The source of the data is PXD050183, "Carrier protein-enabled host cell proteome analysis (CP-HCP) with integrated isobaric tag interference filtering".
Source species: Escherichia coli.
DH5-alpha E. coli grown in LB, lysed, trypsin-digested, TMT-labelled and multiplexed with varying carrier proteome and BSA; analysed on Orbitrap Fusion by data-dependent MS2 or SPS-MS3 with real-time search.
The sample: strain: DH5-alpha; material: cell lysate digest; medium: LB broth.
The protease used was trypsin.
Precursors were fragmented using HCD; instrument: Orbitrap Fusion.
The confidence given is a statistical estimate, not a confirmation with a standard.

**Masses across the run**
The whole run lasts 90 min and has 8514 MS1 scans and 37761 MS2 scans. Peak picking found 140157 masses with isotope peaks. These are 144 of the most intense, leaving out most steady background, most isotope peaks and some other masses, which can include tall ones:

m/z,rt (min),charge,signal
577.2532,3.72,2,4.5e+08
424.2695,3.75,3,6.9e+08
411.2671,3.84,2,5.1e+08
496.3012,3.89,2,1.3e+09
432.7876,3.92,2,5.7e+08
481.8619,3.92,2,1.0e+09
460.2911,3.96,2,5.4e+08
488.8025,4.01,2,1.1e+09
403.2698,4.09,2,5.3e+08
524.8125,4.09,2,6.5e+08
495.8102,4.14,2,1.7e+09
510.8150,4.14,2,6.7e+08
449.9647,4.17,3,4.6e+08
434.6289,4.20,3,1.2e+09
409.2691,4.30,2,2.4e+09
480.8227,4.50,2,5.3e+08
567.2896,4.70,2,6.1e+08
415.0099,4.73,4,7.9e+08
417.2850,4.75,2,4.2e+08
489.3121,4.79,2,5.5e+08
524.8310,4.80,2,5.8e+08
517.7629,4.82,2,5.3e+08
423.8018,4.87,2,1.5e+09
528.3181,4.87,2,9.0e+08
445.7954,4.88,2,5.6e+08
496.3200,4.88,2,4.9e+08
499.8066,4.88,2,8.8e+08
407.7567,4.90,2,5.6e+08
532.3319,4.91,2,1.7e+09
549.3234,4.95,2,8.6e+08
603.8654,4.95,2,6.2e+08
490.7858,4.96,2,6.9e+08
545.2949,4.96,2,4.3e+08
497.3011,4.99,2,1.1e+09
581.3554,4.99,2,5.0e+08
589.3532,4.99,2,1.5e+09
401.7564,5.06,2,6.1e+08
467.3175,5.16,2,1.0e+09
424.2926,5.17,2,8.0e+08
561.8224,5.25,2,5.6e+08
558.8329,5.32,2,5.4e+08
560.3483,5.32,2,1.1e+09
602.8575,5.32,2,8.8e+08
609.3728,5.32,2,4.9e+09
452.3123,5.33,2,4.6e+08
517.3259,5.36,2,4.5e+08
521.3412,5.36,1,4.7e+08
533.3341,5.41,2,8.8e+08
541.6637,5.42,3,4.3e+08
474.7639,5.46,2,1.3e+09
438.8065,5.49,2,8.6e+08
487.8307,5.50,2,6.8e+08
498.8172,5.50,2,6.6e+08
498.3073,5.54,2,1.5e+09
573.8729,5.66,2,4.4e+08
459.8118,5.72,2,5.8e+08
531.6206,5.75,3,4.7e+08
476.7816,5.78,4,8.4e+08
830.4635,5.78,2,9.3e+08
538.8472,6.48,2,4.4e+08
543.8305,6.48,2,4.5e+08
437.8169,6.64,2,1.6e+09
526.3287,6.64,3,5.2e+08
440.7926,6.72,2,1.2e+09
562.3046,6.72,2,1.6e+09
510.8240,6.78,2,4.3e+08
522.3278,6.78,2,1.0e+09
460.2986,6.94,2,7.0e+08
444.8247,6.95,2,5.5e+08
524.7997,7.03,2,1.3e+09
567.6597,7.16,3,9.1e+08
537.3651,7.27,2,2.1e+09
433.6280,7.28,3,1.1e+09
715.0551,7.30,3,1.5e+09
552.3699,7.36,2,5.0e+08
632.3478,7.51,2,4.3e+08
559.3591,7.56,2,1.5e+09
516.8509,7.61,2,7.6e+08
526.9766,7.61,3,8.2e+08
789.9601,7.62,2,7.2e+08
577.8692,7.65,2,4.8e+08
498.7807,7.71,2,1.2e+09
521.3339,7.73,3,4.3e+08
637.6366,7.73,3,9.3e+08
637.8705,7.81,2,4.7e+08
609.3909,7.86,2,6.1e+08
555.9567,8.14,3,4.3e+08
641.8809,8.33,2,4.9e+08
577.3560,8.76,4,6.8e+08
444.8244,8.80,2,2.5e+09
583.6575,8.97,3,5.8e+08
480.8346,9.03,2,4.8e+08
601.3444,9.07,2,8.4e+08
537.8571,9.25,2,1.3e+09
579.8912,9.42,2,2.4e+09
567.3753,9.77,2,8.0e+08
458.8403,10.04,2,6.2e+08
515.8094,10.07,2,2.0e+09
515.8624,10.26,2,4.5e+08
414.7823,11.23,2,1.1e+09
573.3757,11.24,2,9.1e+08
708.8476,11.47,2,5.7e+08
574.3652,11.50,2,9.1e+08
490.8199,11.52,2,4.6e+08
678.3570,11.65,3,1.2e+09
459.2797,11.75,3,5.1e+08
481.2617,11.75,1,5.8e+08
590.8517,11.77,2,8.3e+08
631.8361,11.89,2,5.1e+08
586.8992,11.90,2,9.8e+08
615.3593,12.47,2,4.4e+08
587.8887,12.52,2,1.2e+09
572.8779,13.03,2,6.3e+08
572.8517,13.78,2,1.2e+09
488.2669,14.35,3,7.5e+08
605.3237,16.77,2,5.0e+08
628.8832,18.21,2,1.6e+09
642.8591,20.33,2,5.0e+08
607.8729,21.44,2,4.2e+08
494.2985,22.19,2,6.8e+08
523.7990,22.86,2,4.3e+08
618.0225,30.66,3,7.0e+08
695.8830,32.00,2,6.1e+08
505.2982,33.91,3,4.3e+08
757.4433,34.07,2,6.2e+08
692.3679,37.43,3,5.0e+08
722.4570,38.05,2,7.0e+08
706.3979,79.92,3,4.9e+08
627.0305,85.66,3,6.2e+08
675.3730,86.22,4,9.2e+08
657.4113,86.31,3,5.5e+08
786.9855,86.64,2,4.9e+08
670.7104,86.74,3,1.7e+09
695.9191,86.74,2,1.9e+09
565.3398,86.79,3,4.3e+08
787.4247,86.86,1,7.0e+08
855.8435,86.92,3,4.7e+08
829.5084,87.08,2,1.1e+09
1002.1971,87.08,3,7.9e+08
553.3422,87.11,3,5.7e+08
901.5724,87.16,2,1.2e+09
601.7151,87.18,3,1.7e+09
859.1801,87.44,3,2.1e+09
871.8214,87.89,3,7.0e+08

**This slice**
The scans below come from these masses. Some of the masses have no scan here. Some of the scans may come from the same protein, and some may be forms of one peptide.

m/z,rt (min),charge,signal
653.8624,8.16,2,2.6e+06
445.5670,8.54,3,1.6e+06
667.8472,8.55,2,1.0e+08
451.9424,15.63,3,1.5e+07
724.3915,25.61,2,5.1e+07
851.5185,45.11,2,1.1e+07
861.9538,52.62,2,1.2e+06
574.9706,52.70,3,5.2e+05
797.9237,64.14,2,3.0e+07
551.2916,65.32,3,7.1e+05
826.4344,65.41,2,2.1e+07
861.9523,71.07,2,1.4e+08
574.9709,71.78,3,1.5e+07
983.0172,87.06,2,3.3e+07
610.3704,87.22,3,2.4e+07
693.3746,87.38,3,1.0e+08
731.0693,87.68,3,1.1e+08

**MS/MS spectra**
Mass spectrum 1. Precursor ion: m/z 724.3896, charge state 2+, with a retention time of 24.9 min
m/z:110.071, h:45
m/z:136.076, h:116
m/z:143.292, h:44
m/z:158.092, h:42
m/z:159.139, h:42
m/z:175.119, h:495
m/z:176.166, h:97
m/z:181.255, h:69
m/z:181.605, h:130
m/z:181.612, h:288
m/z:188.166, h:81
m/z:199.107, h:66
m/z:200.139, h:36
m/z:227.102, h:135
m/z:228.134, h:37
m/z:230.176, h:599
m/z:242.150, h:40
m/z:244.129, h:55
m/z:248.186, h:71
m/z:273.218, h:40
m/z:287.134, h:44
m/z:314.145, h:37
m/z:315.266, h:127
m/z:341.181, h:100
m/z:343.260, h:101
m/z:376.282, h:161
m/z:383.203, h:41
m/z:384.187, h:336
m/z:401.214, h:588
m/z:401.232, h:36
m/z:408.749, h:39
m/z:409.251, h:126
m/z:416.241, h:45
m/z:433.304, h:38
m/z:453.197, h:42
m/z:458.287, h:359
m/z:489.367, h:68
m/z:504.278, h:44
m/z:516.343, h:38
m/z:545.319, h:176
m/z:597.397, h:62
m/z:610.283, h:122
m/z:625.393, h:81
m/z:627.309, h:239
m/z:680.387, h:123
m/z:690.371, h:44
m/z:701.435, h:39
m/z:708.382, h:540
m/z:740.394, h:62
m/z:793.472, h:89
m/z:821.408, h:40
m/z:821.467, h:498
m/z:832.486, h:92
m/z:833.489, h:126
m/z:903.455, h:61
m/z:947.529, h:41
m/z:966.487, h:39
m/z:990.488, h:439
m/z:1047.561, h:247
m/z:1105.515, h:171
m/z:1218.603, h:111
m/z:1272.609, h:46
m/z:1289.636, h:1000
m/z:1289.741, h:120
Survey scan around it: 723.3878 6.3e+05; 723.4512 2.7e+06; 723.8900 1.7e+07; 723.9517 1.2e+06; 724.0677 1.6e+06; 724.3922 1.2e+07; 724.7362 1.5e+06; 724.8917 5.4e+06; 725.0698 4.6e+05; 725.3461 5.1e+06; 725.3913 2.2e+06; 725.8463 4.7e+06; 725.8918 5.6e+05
Fragment matches:
* 175.119 = y1 +R
* 401.214 = y3 +PE
* 627.309 = y5 +PE
* 740.394 = y6 +I
* 903.455 = y7 +Y
* 990.488 = y8 +S
* 1105.515 = y9 +D
* 458.287 = b2 +[TMT6plex]-LD
* 545.319 = b3 +S
* 708.382 = b4 +Y
* 821.467 = b5 +I
* 1047.561 = b7 +PE
* 158.092 = y1-NH3
* 287.134 = y2-NH3
* 383.203 = y3-H2O
* 384.187 = y3-NH3
* 610.283 = y5-NH3
* 690.371 = b4-H2O
* 199.107 = int PE-CO
* 227.102 = int PE
* 453.197 = int PEPE
* 136.076 = imm Y
Call: [TMT6plex]-LDSYIPEPER (prob. 0.99)

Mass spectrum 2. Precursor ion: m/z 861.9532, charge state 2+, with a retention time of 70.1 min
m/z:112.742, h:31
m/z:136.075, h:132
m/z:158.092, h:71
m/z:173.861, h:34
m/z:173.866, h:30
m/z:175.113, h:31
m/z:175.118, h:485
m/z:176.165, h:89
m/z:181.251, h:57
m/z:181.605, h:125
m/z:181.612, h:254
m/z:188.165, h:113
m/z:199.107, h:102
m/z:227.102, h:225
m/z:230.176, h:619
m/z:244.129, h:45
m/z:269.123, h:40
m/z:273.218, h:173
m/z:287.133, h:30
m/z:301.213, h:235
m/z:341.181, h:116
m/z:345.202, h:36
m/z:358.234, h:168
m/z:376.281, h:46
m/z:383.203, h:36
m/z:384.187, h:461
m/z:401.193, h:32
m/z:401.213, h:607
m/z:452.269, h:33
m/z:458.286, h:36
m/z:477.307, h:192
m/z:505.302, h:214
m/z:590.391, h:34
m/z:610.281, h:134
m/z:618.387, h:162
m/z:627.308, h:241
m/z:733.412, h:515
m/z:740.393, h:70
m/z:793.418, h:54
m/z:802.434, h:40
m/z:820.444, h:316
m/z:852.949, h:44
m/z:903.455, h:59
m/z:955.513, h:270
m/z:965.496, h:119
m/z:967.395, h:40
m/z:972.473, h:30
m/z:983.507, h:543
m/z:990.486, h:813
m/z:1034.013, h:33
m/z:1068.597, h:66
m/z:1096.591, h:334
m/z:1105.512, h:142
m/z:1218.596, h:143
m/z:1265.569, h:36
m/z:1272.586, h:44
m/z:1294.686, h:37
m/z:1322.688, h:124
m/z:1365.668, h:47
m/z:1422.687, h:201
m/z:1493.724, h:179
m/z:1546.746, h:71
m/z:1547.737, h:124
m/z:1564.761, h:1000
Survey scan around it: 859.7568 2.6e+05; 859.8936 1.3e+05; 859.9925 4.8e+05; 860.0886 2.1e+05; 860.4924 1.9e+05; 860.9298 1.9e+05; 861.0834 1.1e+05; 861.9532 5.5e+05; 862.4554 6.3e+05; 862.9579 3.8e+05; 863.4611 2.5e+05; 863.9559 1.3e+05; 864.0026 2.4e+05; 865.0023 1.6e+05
Against scan 1, the neutral mass is about 275.13 Da heavier. Recurring here: scan 1's y1, y3, y5, y6, y7, y8 and y9. Moved by the same mass: that scan's b2 to 733.412 (b5 here), b3 to 820.444 (b6 here), b4 to 983.507 (b7 here), b5 to 1096.591 (b8 here), b7 to 1322.688 (b10 here).
Fragment matches:
* 175.118 = y1 +R
* 401.213 = y3 +PE
* 627.308 = y5 +PE
* 740.393 = y6 +I
* 903.455 = y7 +Y
* 990.486 = y8 +S
* 1105.512 = y9 +D
* 1218.596 = y10 +L
* 1365.668 = y11 +F
* 1422.687 = y12 +G
* 301.213 = b1 +[TMT6plex]-A
* 358.234 = b2 +G
* 505.302 = b3 +F
* 618.387 = b4 +L
* 733.412 = b5 +D
* 820.444 = b6 +S
* 983.507 = b7 +Y
* 1096.591 = b8 +I
* 1322.688 = b10 +PE
* 158.092 = y1-NH3
* 287.133 = y2-NH3
* 383.203 = y3-H2O
* 384.187 = y3-NH3
* 610.281 = y5-NH3
* 972.473 = y8-H2O
* 802.434 = b6-H2O
* 965.496 = b7-H2O
* 273.218 = a1
* 477.307 = a3
* 590.391 = a4
* 955.513 = a7
* 1068.597 = a8
* 1294.686 = a10
* 852.949 = parent-H2O²⁺
* 199.107 = int PE-CO
* 227.102 = int PE
* 136.075 = imm Y
Call: [TMT6plex]-AGFLDSYIPEPER (prob. 0.99)

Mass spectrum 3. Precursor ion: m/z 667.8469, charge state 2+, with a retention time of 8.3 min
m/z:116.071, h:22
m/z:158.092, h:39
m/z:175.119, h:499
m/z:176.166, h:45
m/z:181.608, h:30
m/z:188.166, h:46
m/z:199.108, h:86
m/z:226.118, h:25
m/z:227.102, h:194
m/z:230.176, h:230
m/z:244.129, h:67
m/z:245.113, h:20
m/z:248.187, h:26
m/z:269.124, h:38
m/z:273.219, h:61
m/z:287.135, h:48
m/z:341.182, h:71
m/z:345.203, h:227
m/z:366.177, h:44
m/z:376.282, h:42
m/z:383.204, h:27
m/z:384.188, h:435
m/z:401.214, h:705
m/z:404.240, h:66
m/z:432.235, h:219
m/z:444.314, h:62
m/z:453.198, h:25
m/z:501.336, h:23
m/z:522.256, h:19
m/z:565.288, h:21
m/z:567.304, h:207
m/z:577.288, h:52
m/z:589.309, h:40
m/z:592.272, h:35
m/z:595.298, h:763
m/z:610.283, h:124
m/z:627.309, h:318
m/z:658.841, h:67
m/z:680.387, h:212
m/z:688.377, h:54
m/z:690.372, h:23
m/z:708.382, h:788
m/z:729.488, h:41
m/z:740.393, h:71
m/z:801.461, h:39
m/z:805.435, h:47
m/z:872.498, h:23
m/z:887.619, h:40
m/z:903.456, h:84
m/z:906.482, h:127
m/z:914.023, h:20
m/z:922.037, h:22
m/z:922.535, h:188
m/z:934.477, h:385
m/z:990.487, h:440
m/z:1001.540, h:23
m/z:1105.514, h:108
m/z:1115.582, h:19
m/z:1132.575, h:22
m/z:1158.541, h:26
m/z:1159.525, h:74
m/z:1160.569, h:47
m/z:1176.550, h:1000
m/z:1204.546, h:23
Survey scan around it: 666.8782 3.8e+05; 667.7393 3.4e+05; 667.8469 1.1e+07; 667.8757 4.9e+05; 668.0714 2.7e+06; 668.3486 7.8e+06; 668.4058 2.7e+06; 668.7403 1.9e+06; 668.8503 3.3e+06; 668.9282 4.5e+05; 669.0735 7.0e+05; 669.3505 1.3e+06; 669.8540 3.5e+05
Compared with scan 1, this peptide measures about 113.09 Da lighter. The peaks in common include scan 1's y1, y3, y5, y6, y7 and y8. Moved by the same mass: that scan's b2 to 345.203 (b1 here), b3 to 432.235 (b2 here), b4 to 595.298 (b3 here), b5 to 708.382 (b4 here), b7 to 934.477 (b6 here).
Fragment matches:
* 175.119 = y1 +R
* 401.214 = y3 +PE
* 627.309 = y5 +PE
* 740.393 = y6 +I
* 903.456 = y7 +Y
* 990.487 = y8 +S
* 345.203 = b1 +[TMT6plex]-D
* 432.235 = b2 +S
* 595.298 = b3 +Y
* 708.382 = b4 +I
* 805.435 = b5 +P
* 934.477 = b6 +E
* 1160.569 = b8 +PE
* 158.092 = y1-NH3
* 287.135 = y2-NH3
* 383.204 = y3-H2O
* 384.188 = y3-NH3
* 610.283 = y5-NH3
* 577.288 = b3-H2O
* 690.372 = b4-H2O
* 404.240 = a2
* 567.304 = a3
* 680.387 = a4
* 906.482 = a6
* 1132.575 = a8
* 658.841 = parent-H2O²⁺
* 199.108 = int PE-CO
* 227.102 = int PE
* 453.198 = int PEPE
Call: [TMT6plex]-DSYIPEPER (prob. 0.99)

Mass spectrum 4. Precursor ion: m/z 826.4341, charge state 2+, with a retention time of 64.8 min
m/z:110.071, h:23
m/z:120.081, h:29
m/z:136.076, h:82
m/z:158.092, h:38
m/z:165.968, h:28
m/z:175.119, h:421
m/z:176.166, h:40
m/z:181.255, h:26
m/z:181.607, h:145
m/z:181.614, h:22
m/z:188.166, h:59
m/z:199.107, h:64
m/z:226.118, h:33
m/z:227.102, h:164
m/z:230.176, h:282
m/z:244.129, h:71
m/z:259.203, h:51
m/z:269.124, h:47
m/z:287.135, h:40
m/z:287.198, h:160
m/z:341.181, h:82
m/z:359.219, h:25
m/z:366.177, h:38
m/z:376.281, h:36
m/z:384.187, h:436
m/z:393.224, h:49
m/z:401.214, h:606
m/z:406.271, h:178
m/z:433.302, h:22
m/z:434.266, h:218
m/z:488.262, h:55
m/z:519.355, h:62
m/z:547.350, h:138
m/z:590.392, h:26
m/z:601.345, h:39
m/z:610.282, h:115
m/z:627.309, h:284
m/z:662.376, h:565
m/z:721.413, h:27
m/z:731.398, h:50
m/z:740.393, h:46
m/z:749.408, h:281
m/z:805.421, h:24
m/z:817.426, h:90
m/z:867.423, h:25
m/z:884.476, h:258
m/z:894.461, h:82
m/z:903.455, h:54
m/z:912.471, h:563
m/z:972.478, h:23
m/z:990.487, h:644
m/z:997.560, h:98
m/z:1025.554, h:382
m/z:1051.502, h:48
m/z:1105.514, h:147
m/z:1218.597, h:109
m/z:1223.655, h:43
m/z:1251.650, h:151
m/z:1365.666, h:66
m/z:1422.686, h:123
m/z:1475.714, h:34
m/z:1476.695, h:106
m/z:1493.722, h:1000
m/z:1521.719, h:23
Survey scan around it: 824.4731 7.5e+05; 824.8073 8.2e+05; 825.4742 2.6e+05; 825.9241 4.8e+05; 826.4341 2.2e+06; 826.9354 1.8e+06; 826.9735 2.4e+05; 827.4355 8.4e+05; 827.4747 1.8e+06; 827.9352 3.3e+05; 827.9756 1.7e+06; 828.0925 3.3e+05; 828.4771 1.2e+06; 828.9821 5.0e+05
Against scan 2, the neutral mass is about 71.04 Da lighter. The peaks in common include scan 2's y3, y5, y6, y7, y8, y9, y10 and y11. Moved by the same mass: scan 2's b5 to 662.376 (b4 here), b6 to 749.408 (b5 here), b7 to 912.471 (b6 here), b8 to 1025.554 (b7 here), b10 to 1251.650 (b9 here).
Fragment matches:
* 175.119 = y1 +R
* 401.214 = y3 +PE
* 627.309 = y5 +PE
* 740.393 = y6 +I
* 903.455 = y7 +Y
* 990.487 = y8 +S
* 1105.514 = y9 +D
* 1218.597 = y10 +L
* 1365.666 = y11 +F
* 662.376 = b4
* 749.408 = b5 +S
* 912.471 = b6 +Y
* 1025.554 = b7 +I
* 1251.650 = b9 +PE
* 158.092 = y1-NH3
* 287.135 = y2-NH3
* 384.187 = y3-NH3
* 610.282 = y5-NH3
* 972.478 = y8-H2O
* 731.398 = b5-H2O
* 894.461 = b6-H2O
* 884.476 = a6
* 997.560 = a7
* 1223.655 = a9
* 817.426 = parent-H2O²⁺
* 199.107 = int PE-CO
* 227.102 = int PE
* 120.081 = imm F
* 136.076 = imm Y
Call: [TMT6plex]-GFLDSYIPEPER (prob. 0.99)

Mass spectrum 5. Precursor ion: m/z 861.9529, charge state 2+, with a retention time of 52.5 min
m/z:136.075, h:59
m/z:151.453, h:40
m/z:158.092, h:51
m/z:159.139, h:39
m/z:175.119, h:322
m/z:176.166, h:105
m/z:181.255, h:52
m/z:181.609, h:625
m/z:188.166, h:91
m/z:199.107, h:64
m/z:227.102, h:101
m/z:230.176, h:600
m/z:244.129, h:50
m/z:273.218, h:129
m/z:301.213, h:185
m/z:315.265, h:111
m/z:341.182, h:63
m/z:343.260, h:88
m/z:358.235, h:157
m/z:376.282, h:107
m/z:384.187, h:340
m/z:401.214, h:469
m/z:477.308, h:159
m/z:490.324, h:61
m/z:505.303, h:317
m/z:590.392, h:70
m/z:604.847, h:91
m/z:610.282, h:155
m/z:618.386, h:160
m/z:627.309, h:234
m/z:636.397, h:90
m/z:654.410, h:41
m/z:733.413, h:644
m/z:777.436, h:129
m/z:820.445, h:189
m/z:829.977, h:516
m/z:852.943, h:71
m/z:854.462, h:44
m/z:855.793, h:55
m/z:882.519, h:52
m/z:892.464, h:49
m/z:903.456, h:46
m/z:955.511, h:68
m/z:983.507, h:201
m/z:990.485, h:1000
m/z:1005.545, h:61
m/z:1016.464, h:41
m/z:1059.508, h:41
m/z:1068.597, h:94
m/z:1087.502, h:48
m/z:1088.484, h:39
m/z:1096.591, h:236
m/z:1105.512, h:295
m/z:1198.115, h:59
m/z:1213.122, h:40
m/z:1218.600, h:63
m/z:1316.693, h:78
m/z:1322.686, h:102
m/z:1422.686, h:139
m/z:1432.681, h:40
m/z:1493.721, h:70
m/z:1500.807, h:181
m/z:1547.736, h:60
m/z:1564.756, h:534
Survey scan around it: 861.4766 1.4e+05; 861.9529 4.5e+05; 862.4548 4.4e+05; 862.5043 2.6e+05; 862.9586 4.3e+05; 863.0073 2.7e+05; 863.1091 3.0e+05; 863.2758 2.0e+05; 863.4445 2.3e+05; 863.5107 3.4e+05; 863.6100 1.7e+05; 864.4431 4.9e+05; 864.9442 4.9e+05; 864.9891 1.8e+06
Same precursor as scan 2, but 18 min earlier. The peaks in common include scan 2's y1, y3, y5, y7, y8, y9, y10 and y12.
Fragment matches:
* 175.119 = y1 +R
* 401.214 = y3 +PE
* 627.309 = y5 +PE
* 903.456 = y7 +YI
* 990.485 = y8 +S
* 1105.512 = y9 +D
* 1218.600 = y10 +L
* 1422.686 = y12 +GF
* 358.235 = b2 +[TMT6plex]-AG
* 505.303 = b3 +F
* 618.386 = b4 +L
* 733.413 = b5 +D
* 820.445 = b6 +S
* 983.507 = b7 +Y
* 1096.591 = b8 +I
* 1322.686 = b10 +PE
* 158.092 = y1-NH3
* 384.187 = y3-NH3
* 610.282 = y5-NH3
* 1087.502 = y9-H2O
* 1088.484 = y9-NH3
* 477.308 = a3
* 955.511 = a7
* 1068.597 = a8
* 852.943 = parent-H2O²⁺
* 199.107 = int PE-CO
* 227.102 = int PE
* 136.075 = imm Y
Call: [TMT6plex]-AGFLDSYIPEPER (prob. 0.99)

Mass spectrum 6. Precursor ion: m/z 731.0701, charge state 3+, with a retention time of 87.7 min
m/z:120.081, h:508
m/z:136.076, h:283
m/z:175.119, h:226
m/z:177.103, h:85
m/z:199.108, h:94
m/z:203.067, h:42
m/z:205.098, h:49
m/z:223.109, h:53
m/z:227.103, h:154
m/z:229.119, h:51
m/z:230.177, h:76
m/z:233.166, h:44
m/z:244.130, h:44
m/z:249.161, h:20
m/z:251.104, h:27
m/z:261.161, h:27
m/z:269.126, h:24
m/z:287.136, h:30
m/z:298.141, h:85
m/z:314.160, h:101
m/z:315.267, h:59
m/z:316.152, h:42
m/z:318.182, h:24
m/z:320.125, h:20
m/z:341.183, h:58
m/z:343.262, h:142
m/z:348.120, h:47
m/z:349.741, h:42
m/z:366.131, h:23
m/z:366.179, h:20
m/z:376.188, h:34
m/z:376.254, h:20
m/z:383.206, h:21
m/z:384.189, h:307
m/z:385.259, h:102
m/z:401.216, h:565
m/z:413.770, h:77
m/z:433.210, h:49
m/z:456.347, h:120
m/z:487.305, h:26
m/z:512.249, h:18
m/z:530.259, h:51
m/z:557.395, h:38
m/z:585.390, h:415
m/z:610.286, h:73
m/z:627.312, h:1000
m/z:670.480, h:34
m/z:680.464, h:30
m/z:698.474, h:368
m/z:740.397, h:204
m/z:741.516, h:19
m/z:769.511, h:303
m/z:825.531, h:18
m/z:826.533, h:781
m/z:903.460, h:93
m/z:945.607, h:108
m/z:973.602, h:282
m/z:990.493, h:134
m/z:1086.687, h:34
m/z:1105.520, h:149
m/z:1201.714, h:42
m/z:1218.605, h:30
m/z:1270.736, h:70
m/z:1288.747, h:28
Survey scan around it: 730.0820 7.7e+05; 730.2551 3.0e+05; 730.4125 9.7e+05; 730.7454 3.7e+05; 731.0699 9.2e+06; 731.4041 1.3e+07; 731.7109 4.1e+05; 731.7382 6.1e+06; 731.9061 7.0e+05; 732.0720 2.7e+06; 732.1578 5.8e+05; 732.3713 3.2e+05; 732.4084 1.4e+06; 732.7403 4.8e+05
Against scan 2, this peptide measures about 468.30 Da heavier. Shared peaks include that scan's y1, y3, y5, y6, y7, y8, y9 and y10. Shifted by that mass: that scan's b1 to 769.511 (b5 here), b2 to 826.533 (b6 here), b3 to 973.602 (b7 here), b4 to 1086.687 (b8 here), b5 to 1201.714 (b9 here).
Fragment matches:
* 175.119 = y1 +R
* 401.216 = y3 +PE
* 530.259 = y4 +E
* 627.312 = y5 +P
* 314.160 = y5²⁺
* 740.397 = y6 +I
* 903.460 = y7 +Y
* 990.493 = y8 +S
* 1105.520 = y9 +D
* 1218.605 = y10 +L
* 456.347 = b2 +[TMT6plex]-IL
* 585.390 = b3 +E
* 698.474 = b4 +L
* 769.511 = b5 +A
* 826.533 = b6 +G
* 973.602 = b7 +F
* 1086.687 = b8 +L
* 1201.714 = b9 +D
* 1288.747 = b10 +S
* 287.136 = y2-NH3
* 383.206 = y3-H2O
* 384.189 = y3-NH3
* 512.249 = y4-H2O
* 610.286 = y5-NH3
* 680.464 = b4-H2O
* 1270.736 = b10-H2O
* 557.395 = a3
* 945.607 = a7
* 177.103 = int GF-CO
* 199.108 = int PE-CO
* 203.067 = int DS
* 205.098 = int GF
* 223.109 = int SY-CO
* 227.103 = int PE
* 229.119 = int LD
* 233.166 = int FL-CO
* 251.104 = int SY
* 261.161 = int FL
* 298.141 = int LDS-H2O
* 316.152 = int LDS
* 318.182 = int GFL
* 348.120 = int DSY-H2O
* 366.131 = int DSY
* 376.188 = int FLD
* 433.210 = int GFLD
* 120.081 = imm F
* 136.076 = imm Y
Call: [TMT6plex]-ILELAGFLDSYIPEPER (prob. 0.99)

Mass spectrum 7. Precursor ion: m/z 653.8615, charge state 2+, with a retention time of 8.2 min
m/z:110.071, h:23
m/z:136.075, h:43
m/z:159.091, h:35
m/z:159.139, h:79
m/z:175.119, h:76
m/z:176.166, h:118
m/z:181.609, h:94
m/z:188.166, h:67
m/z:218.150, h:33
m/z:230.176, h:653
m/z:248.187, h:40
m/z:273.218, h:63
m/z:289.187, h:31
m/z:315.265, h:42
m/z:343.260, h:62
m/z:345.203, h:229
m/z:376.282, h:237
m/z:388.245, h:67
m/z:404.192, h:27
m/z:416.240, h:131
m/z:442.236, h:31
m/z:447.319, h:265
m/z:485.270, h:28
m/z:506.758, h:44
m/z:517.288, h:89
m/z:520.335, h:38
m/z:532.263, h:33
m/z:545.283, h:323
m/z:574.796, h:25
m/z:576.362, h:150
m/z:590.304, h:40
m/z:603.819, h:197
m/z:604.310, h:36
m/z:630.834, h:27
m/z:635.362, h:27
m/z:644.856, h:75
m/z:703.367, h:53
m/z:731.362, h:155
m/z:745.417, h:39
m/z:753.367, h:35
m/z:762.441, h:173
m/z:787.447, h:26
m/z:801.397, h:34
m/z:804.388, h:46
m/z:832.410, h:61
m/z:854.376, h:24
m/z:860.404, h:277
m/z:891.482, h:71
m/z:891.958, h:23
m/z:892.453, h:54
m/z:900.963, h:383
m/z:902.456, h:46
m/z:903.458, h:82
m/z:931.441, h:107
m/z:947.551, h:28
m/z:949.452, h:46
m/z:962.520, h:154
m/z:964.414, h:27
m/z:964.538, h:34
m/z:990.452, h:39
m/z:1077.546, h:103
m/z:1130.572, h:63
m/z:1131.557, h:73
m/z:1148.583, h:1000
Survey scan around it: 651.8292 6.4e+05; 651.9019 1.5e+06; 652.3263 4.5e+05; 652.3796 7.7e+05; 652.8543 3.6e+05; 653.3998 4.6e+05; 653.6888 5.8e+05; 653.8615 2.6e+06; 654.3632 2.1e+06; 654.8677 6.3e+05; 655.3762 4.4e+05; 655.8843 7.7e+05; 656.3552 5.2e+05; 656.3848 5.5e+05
Fragment matches:
* 376.282 = y1 +K[TMT6plex]
* 447.319 = y2 +A
* 576.362 = y3 +E
* 762.441 = y4 +W
* 891.482 = y5 +E
* 962.520 = y6 +A
* 345.203 = b1 +[TMT6plex]-D
* 416.240 = b2 +A
* 545.283 = b3 +E
* 731.362 = b4 +W
* 860.404 = b5 +E
* 931.441 = b6 +A
* 745.417 = y4-NH3
* 388.245 = a2
* 517.288 = a3
* 703.367 = a4
* 832.410 = a5
* 644.856 = parent-H2O²⁺
* 159.091 = imm W
Call: [TMT6plex]-DAEWEAK[TMT6plex] (prob. 0.99)

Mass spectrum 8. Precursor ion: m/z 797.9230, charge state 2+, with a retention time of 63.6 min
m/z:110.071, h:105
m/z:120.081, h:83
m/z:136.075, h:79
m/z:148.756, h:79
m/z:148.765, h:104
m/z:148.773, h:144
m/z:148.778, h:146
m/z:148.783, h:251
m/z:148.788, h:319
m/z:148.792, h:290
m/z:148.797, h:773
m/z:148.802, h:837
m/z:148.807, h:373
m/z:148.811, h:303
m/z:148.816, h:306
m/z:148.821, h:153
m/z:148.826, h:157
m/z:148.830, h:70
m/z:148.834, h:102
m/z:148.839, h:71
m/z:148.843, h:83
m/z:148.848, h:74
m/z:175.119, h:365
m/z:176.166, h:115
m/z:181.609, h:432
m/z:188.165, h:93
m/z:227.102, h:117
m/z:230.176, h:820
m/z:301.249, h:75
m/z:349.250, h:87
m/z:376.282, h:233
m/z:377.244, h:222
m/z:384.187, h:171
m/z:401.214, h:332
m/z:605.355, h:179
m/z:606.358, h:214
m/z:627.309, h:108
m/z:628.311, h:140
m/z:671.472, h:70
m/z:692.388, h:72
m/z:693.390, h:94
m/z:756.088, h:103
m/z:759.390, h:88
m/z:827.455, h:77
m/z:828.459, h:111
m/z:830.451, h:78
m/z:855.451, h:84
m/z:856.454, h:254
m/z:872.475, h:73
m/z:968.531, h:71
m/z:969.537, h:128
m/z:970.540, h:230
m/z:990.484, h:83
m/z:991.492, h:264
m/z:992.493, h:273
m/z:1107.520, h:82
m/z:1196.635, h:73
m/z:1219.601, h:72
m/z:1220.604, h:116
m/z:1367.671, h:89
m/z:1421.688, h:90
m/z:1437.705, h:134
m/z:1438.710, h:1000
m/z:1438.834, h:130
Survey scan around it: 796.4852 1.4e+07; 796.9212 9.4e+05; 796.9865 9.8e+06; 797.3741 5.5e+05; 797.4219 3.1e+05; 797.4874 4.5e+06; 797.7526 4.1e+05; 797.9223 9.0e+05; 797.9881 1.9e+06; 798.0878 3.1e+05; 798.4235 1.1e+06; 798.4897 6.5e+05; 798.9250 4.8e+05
Against scan 4, the neutral mass is about 57.02 Da lighter. The peaks in common include scan 4's y1, y3, y5 and y8. Shifted by that mass: scan 4's b4 to 605.355 (b3 here), b5 to 692.388 (b4 here), b6 to 855.451 (b5 here), b7 to 968.531 (b6 here).
Fragment matches:
* 175.119 = y1 +R
* 401.214 = y3 +PE
* 627.309 = y5 +PE
* 990.484 = y8 +SYI
* 377.244 = b1 +[TMT6plex]-F
* 605.355 = b3 +LD
* 692.388 = b4 +S
* 855.451 = b5 +Y
* 968.531 = b6 +I
* 384.187 = y3-NH3
* 349.250 = a1
* 827.455 = a5
* 120.081 = imm F
* 136.075 = imm Y
Call: [TMT6plex]-FLDSYIPEPER (prob. 0.99)

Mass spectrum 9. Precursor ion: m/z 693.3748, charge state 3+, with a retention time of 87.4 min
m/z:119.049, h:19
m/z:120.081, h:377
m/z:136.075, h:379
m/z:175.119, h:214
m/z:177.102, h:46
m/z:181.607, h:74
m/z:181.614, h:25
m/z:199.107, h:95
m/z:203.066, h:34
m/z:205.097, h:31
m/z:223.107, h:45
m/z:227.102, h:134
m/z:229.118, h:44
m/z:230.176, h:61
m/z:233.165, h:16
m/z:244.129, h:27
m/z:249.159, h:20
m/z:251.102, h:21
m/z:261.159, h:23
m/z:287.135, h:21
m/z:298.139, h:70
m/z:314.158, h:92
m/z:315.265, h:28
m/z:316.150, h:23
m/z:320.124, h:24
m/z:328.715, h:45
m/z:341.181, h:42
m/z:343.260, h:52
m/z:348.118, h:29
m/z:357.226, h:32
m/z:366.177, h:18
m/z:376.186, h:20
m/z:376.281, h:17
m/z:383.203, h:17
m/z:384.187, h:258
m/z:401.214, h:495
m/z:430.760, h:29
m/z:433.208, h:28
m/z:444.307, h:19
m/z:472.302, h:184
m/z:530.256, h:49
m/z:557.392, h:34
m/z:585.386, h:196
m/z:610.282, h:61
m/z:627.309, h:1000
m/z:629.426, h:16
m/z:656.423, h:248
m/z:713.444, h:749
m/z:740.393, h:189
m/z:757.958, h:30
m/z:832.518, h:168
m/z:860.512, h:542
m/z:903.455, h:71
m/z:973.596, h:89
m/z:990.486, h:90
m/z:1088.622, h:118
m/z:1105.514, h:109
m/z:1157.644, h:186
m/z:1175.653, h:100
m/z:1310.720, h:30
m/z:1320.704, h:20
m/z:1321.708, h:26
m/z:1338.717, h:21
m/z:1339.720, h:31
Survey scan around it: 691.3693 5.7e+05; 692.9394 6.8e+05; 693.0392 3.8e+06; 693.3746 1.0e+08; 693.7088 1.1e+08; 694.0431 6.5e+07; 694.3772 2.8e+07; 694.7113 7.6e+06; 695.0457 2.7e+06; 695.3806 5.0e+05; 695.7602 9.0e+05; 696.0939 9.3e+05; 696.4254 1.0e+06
Compared with scan 6, this peptide measures about 113.09 Da lighter. Shared peaks include scan 6's y3, y4, y5, y5²⁺, y6, y7, y8 and y9. Shifted by that mass: that scan's b2 to 343.260 (b1 here), b3 to 472.302 (b2 here), b4 to 585.386 (b3 here), b5 to 656.423 (b4 here), b6 to 713.444 (b5 here).
Fragment matches:
* 175.119 = y1 +R
* 401.214 = y3 +PE
* 530.256 = y4 +E
* 627.309 = y5 +P
* 314.158 = y5²⁺
* 740.393 = y6 +I
* 903.455 = y7 +Y
* 990.486 = y8 +S
* 1105.514 = y9 +D
* 343.260 = b1 +[TMT6plex]-L
* 472.302 = b2 +E
* 585.386 = b3 +L
* 656.423 = b4 +A
* 713.444 = b5 +G
* 860.512 = b6 +F
* 973.596 = b7 +L
* 1088.622 = b8 +D
* 1175.653 = b9 +S
* 1338.717 = b10 +Y
* 287.135 = y2-NH3
* 383.203 = y3-H2O
* 384.187 = y3-NH3
* 610.282 = y5-NH3
* 1157.644 = b9-H2O
* 1320.704 = b10-H2O
* 315.265 = a1
* 444.307 = a2
* 557.392 = a3
* 832.518 = a6
* 1310.720 = a10
* 177.102 = int GF-CO
* 199.107 = int PE-CO
* 203.066 = int DS
* 205.097 = int GF
* 223.107 = int SY-CO
* 227.102 = int PE
* 229.118 = int LD
* 233.165 = int FL-CO
* 251.102 = int SY
* 261.159 = int FL
* 298.139 = int LDS-H2O
* 316.150 = int LDS
* 376.186 = int FLD
* 433.208 = int GFLD
* 120.081 = imm F
* 136.075 = imm Y
* 1321.708 = b10-H2O+i
* 1339.720 = b10+i
Call: [TMT6plex]-LELAGFLDSYIPEPER (prob. 0.99)

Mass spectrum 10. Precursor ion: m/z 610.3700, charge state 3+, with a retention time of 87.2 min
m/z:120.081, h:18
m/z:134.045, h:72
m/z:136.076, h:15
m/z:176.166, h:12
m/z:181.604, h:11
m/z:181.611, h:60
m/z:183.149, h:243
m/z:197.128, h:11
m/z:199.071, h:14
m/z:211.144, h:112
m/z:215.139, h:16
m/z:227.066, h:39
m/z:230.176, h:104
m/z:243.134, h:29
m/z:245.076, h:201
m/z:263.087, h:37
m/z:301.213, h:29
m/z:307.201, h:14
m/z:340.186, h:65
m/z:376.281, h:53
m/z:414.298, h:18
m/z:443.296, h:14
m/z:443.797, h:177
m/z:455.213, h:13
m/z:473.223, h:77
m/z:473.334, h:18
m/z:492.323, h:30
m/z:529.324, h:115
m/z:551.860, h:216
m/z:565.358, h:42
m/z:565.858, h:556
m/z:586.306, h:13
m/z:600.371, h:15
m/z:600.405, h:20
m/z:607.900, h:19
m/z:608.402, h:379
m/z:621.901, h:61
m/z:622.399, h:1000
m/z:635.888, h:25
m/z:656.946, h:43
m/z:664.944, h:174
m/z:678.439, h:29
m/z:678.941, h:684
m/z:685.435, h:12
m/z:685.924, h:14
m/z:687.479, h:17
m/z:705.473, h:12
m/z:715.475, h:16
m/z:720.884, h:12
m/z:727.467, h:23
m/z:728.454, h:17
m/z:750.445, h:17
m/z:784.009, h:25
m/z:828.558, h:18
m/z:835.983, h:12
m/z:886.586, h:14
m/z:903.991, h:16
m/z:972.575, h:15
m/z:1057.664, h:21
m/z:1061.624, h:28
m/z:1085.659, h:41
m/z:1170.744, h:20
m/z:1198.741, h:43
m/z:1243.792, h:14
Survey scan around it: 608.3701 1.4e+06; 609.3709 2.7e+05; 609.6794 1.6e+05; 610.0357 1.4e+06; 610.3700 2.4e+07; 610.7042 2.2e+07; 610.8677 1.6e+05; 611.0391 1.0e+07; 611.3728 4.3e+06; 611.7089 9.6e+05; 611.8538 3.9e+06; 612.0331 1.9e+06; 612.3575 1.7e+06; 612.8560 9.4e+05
Fragment matches:
* 134.045 = y1 +D
* 263.087 = y2 +E
* 473.223 = y4 +PI
* 586.306 = y5 +L
* 301.213 = b1 +[TMT6plex]-A
* 414.298 = b2 +I
* 529.324 = b3 +D
* 886.586 = b4 +K[TMT6plex]
* 443.797 = b4²⁺
* 492.323 = b5²⁺ +P
* 565.858 = b6²⁺ +F
* 1243.792 = b7 +L
* 622.399 = b7²⁺
* 678.941 = b8²⁺ +L
* 727.467 = b9²⁺ +P
* 784.009 = b10²⁺ +I
* 245.076 = y2-H2O
* 455.213 = y4-H2O
* 183.149 = int LP-CO
* 211.144 = int LP
* 215.139 = int IE-CO
* 243.134 = int IE
* 715.475 = int K[TMT6plex]PFL
* 120.081 = imm F
Call: [TMT6plex]-AIDK[TMT6plex]PFLLPIED (prob. 0.99)

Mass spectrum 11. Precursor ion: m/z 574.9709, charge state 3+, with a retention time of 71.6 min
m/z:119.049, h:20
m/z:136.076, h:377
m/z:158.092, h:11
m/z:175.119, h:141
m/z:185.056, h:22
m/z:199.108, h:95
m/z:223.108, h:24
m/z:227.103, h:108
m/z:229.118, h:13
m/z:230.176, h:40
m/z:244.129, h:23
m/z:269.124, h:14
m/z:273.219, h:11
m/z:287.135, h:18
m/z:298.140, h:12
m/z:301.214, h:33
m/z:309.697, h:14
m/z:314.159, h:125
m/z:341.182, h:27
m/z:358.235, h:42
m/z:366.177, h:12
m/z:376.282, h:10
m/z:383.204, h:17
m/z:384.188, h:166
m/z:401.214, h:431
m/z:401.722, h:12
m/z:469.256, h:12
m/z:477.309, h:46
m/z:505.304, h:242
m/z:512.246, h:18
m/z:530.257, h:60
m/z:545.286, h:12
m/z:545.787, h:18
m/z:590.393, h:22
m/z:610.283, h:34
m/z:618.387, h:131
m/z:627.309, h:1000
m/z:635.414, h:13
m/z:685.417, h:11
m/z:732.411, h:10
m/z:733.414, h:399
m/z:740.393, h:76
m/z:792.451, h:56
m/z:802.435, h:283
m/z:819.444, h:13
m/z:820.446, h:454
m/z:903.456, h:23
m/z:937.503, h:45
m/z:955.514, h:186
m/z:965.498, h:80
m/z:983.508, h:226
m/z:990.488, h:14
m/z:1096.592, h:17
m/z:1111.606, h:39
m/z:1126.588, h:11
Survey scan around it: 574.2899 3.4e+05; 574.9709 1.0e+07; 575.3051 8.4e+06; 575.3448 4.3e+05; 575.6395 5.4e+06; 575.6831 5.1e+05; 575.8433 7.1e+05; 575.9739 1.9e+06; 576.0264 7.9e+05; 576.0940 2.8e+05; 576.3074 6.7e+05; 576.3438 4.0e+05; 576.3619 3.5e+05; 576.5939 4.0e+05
Same neutral mass as scan 5, in a different charge state, but 19 min later. The peaks in common include scan 5's b6, b7, b8, y1, y3, y5, y7 and y8.
Fragment matches:
* 175.119 = y1 +R
* 401.214 = y3 +PE
* 530.257 = y4 +E
* 627.309 = y5 +P
* 314.159 = y5²⁺
* 740.393 = y6 +I
* 903.456 = y7 +Y
* 990.488 = y8 +S
* 618.387 = b4
* 733.414 = b5 +D
* 820.446 = b6 +S
* 983.508 = b7 +Y
* 1096.592 = b8 +I
* 158.092 = y1-NH3
* 287.135 = y2-NH3
* 383.204 = y3-H2O
* 384.188 = y3-NH3
* 512.246 = y4-H2O
* 610.283 = y5-NH3
* 802.435 = b6-H2O
* 965.498 = b7-H2O
* 955.514 = a7
* 199.108 = int PE-CO
* 227.103 = int PE
* 229.118 = int LD
* 136.076 = imm Y
Call: [TMT6plex]-AGFLDSYIPEPER (prob. 0.99)

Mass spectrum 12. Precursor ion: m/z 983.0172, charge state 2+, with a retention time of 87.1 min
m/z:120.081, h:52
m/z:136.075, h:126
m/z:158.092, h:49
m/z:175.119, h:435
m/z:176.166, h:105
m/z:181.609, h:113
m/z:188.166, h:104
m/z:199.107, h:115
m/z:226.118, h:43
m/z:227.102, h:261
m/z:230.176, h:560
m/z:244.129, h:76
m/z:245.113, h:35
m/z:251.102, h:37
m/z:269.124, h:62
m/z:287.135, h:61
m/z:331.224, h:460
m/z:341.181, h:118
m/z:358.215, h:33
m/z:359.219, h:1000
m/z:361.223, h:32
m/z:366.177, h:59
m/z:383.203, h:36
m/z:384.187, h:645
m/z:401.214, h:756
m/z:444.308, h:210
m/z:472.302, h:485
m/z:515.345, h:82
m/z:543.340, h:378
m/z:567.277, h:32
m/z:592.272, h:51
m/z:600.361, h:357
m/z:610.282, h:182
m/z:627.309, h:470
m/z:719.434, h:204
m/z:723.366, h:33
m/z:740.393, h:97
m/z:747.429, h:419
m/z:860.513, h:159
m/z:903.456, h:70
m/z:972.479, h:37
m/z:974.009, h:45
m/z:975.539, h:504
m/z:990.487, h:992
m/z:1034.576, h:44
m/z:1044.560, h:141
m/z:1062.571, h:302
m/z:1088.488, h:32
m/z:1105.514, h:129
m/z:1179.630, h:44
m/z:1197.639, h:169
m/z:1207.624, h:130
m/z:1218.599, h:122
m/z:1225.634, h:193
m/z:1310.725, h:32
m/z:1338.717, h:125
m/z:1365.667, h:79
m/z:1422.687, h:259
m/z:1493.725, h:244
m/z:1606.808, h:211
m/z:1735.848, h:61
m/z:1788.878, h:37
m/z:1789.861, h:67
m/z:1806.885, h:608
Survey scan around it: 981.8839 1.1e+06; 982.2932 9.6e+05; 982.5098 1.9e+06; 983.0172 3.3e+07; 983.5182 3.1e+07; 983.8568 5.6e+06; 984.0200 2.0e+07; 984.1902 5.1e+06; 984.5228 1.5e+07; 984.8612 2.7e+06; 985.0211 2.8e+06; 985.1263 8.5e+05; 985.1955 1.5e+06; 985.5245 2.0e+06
Compared with scan 9, the neutral mass is about 113.08 Da lighter. The peaks in common include that scan's y1, y3, y5, y6, y7, y8 and y9. Moved by the same mass: scan 9's b4 to 543.340 (b3 here), b5 to 600.361 (b4 here), b6 to 747.429 (b5 here), b7 to 860.513 (b6 here), b8 to 975.539 (b7 here).
Fragment matches:
* 175.119 = y1 +R
* 401.214 = y3 +PE
* 627.309 = y5 +PE
* 740.393 = y6 +I
* 903.456 = y7 +Y
* 990.487 = y8 +S
* 1105.514 = y9 +D
* 1218.599 = y10 +L
* 1365.667 = y11 +F
* 1422.687 = y12 +G
* 1493.725 = y13 +A
* 1606.808 = y14 +L
* 543.340 = b3 +[TMT6plex]-ELA
* 600.361 = b4 +G
* 747.429 = b5 +F
* 860.513 = b6 +L
* 975.539 = b7 +D
* 1062.571 = b8 +S
* 1225.634 = b9 +Y
* 1338.717 = b10 +I
* 158.092 = y1-NH3
* 287.135 = y2-NH3
* 383.203 = y3-H2O
* 384.187 = y3-NH3
* 610.282 = y5-NH3
* 723.366 = y6-NH3
* 972.479 = y8-H2O
* 1088.488 = y9-NH3
* 1044.560 = b8-H2O
* 1207.624 = b9-H2O
* 1034.576 = a8
* 1197.639 = a9
* 1310.725 = a10
* 974.009 = parent-H2O²⁺
* 199.107 = int PE-CO
* 227.102 = int PE
* 251.102 = int SY
* 120.081 = imm F
* 136.075 = imm Y
Call: [TMT6plex]-ELAGFLDSYIPEPER (prob. 0.99)

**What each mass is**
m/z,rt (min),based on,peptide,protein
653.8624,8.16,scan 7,[TMT6plex]-DAEWEAK[TMT6plex],tufA
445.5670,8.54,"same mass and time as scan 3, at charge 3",[TMT6plex]-DSYIPEPER,tufA
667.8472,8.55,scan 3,[TMT6plex]-DSYIPEPER,tufA
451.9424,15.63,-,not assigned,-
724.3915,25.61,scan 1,[TMT6plex]-LDSYIPEPER,tufA
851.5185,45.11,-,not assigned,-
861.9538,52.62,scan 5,[TMT6plex]-AGFLDSYIPEPER,tufA
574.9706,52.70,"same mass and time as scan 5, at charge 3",[TMT6plex]-AGFLDSYIPEPER,tufA
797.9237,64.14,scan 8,[TMT6plex]-FLDSYIPEPER,tufA
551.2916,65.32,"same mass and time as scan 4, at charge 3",[TMT6plex]-GFLDSYIPEPER,tufA
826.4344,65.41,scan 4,[TMT6plex]-GFLDSYIPEPER,tufA
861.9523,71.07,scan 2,[TMT6plex]-AGFLDSYIPEPER,tufA
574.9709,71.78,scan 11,[TMT6plex]-AGFLDSYIPEPER,tufA
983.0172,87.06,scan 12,[TMT6plex]-ELAGFLDSYIPEPER,tufA
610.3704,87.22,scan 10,[TMT6plex]-AIDK[TMT6plex]PFLLPIED,tufA
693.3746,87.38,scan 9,[TMT6plex]-LELAGFLDSYIPEPER,tufA
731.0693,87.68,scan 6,[TMT6plex]-ILELAGFLDSYIPEPER,tufA

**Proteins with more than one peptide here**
- Scans 1, 2, 3, 4, 5, 6, 7, 8, 9, 10, 11 and 12: 10 peptides of Elongation factor Tu (tufA, P0A6N3). These scans cover residues 182-217 of its 394 residues.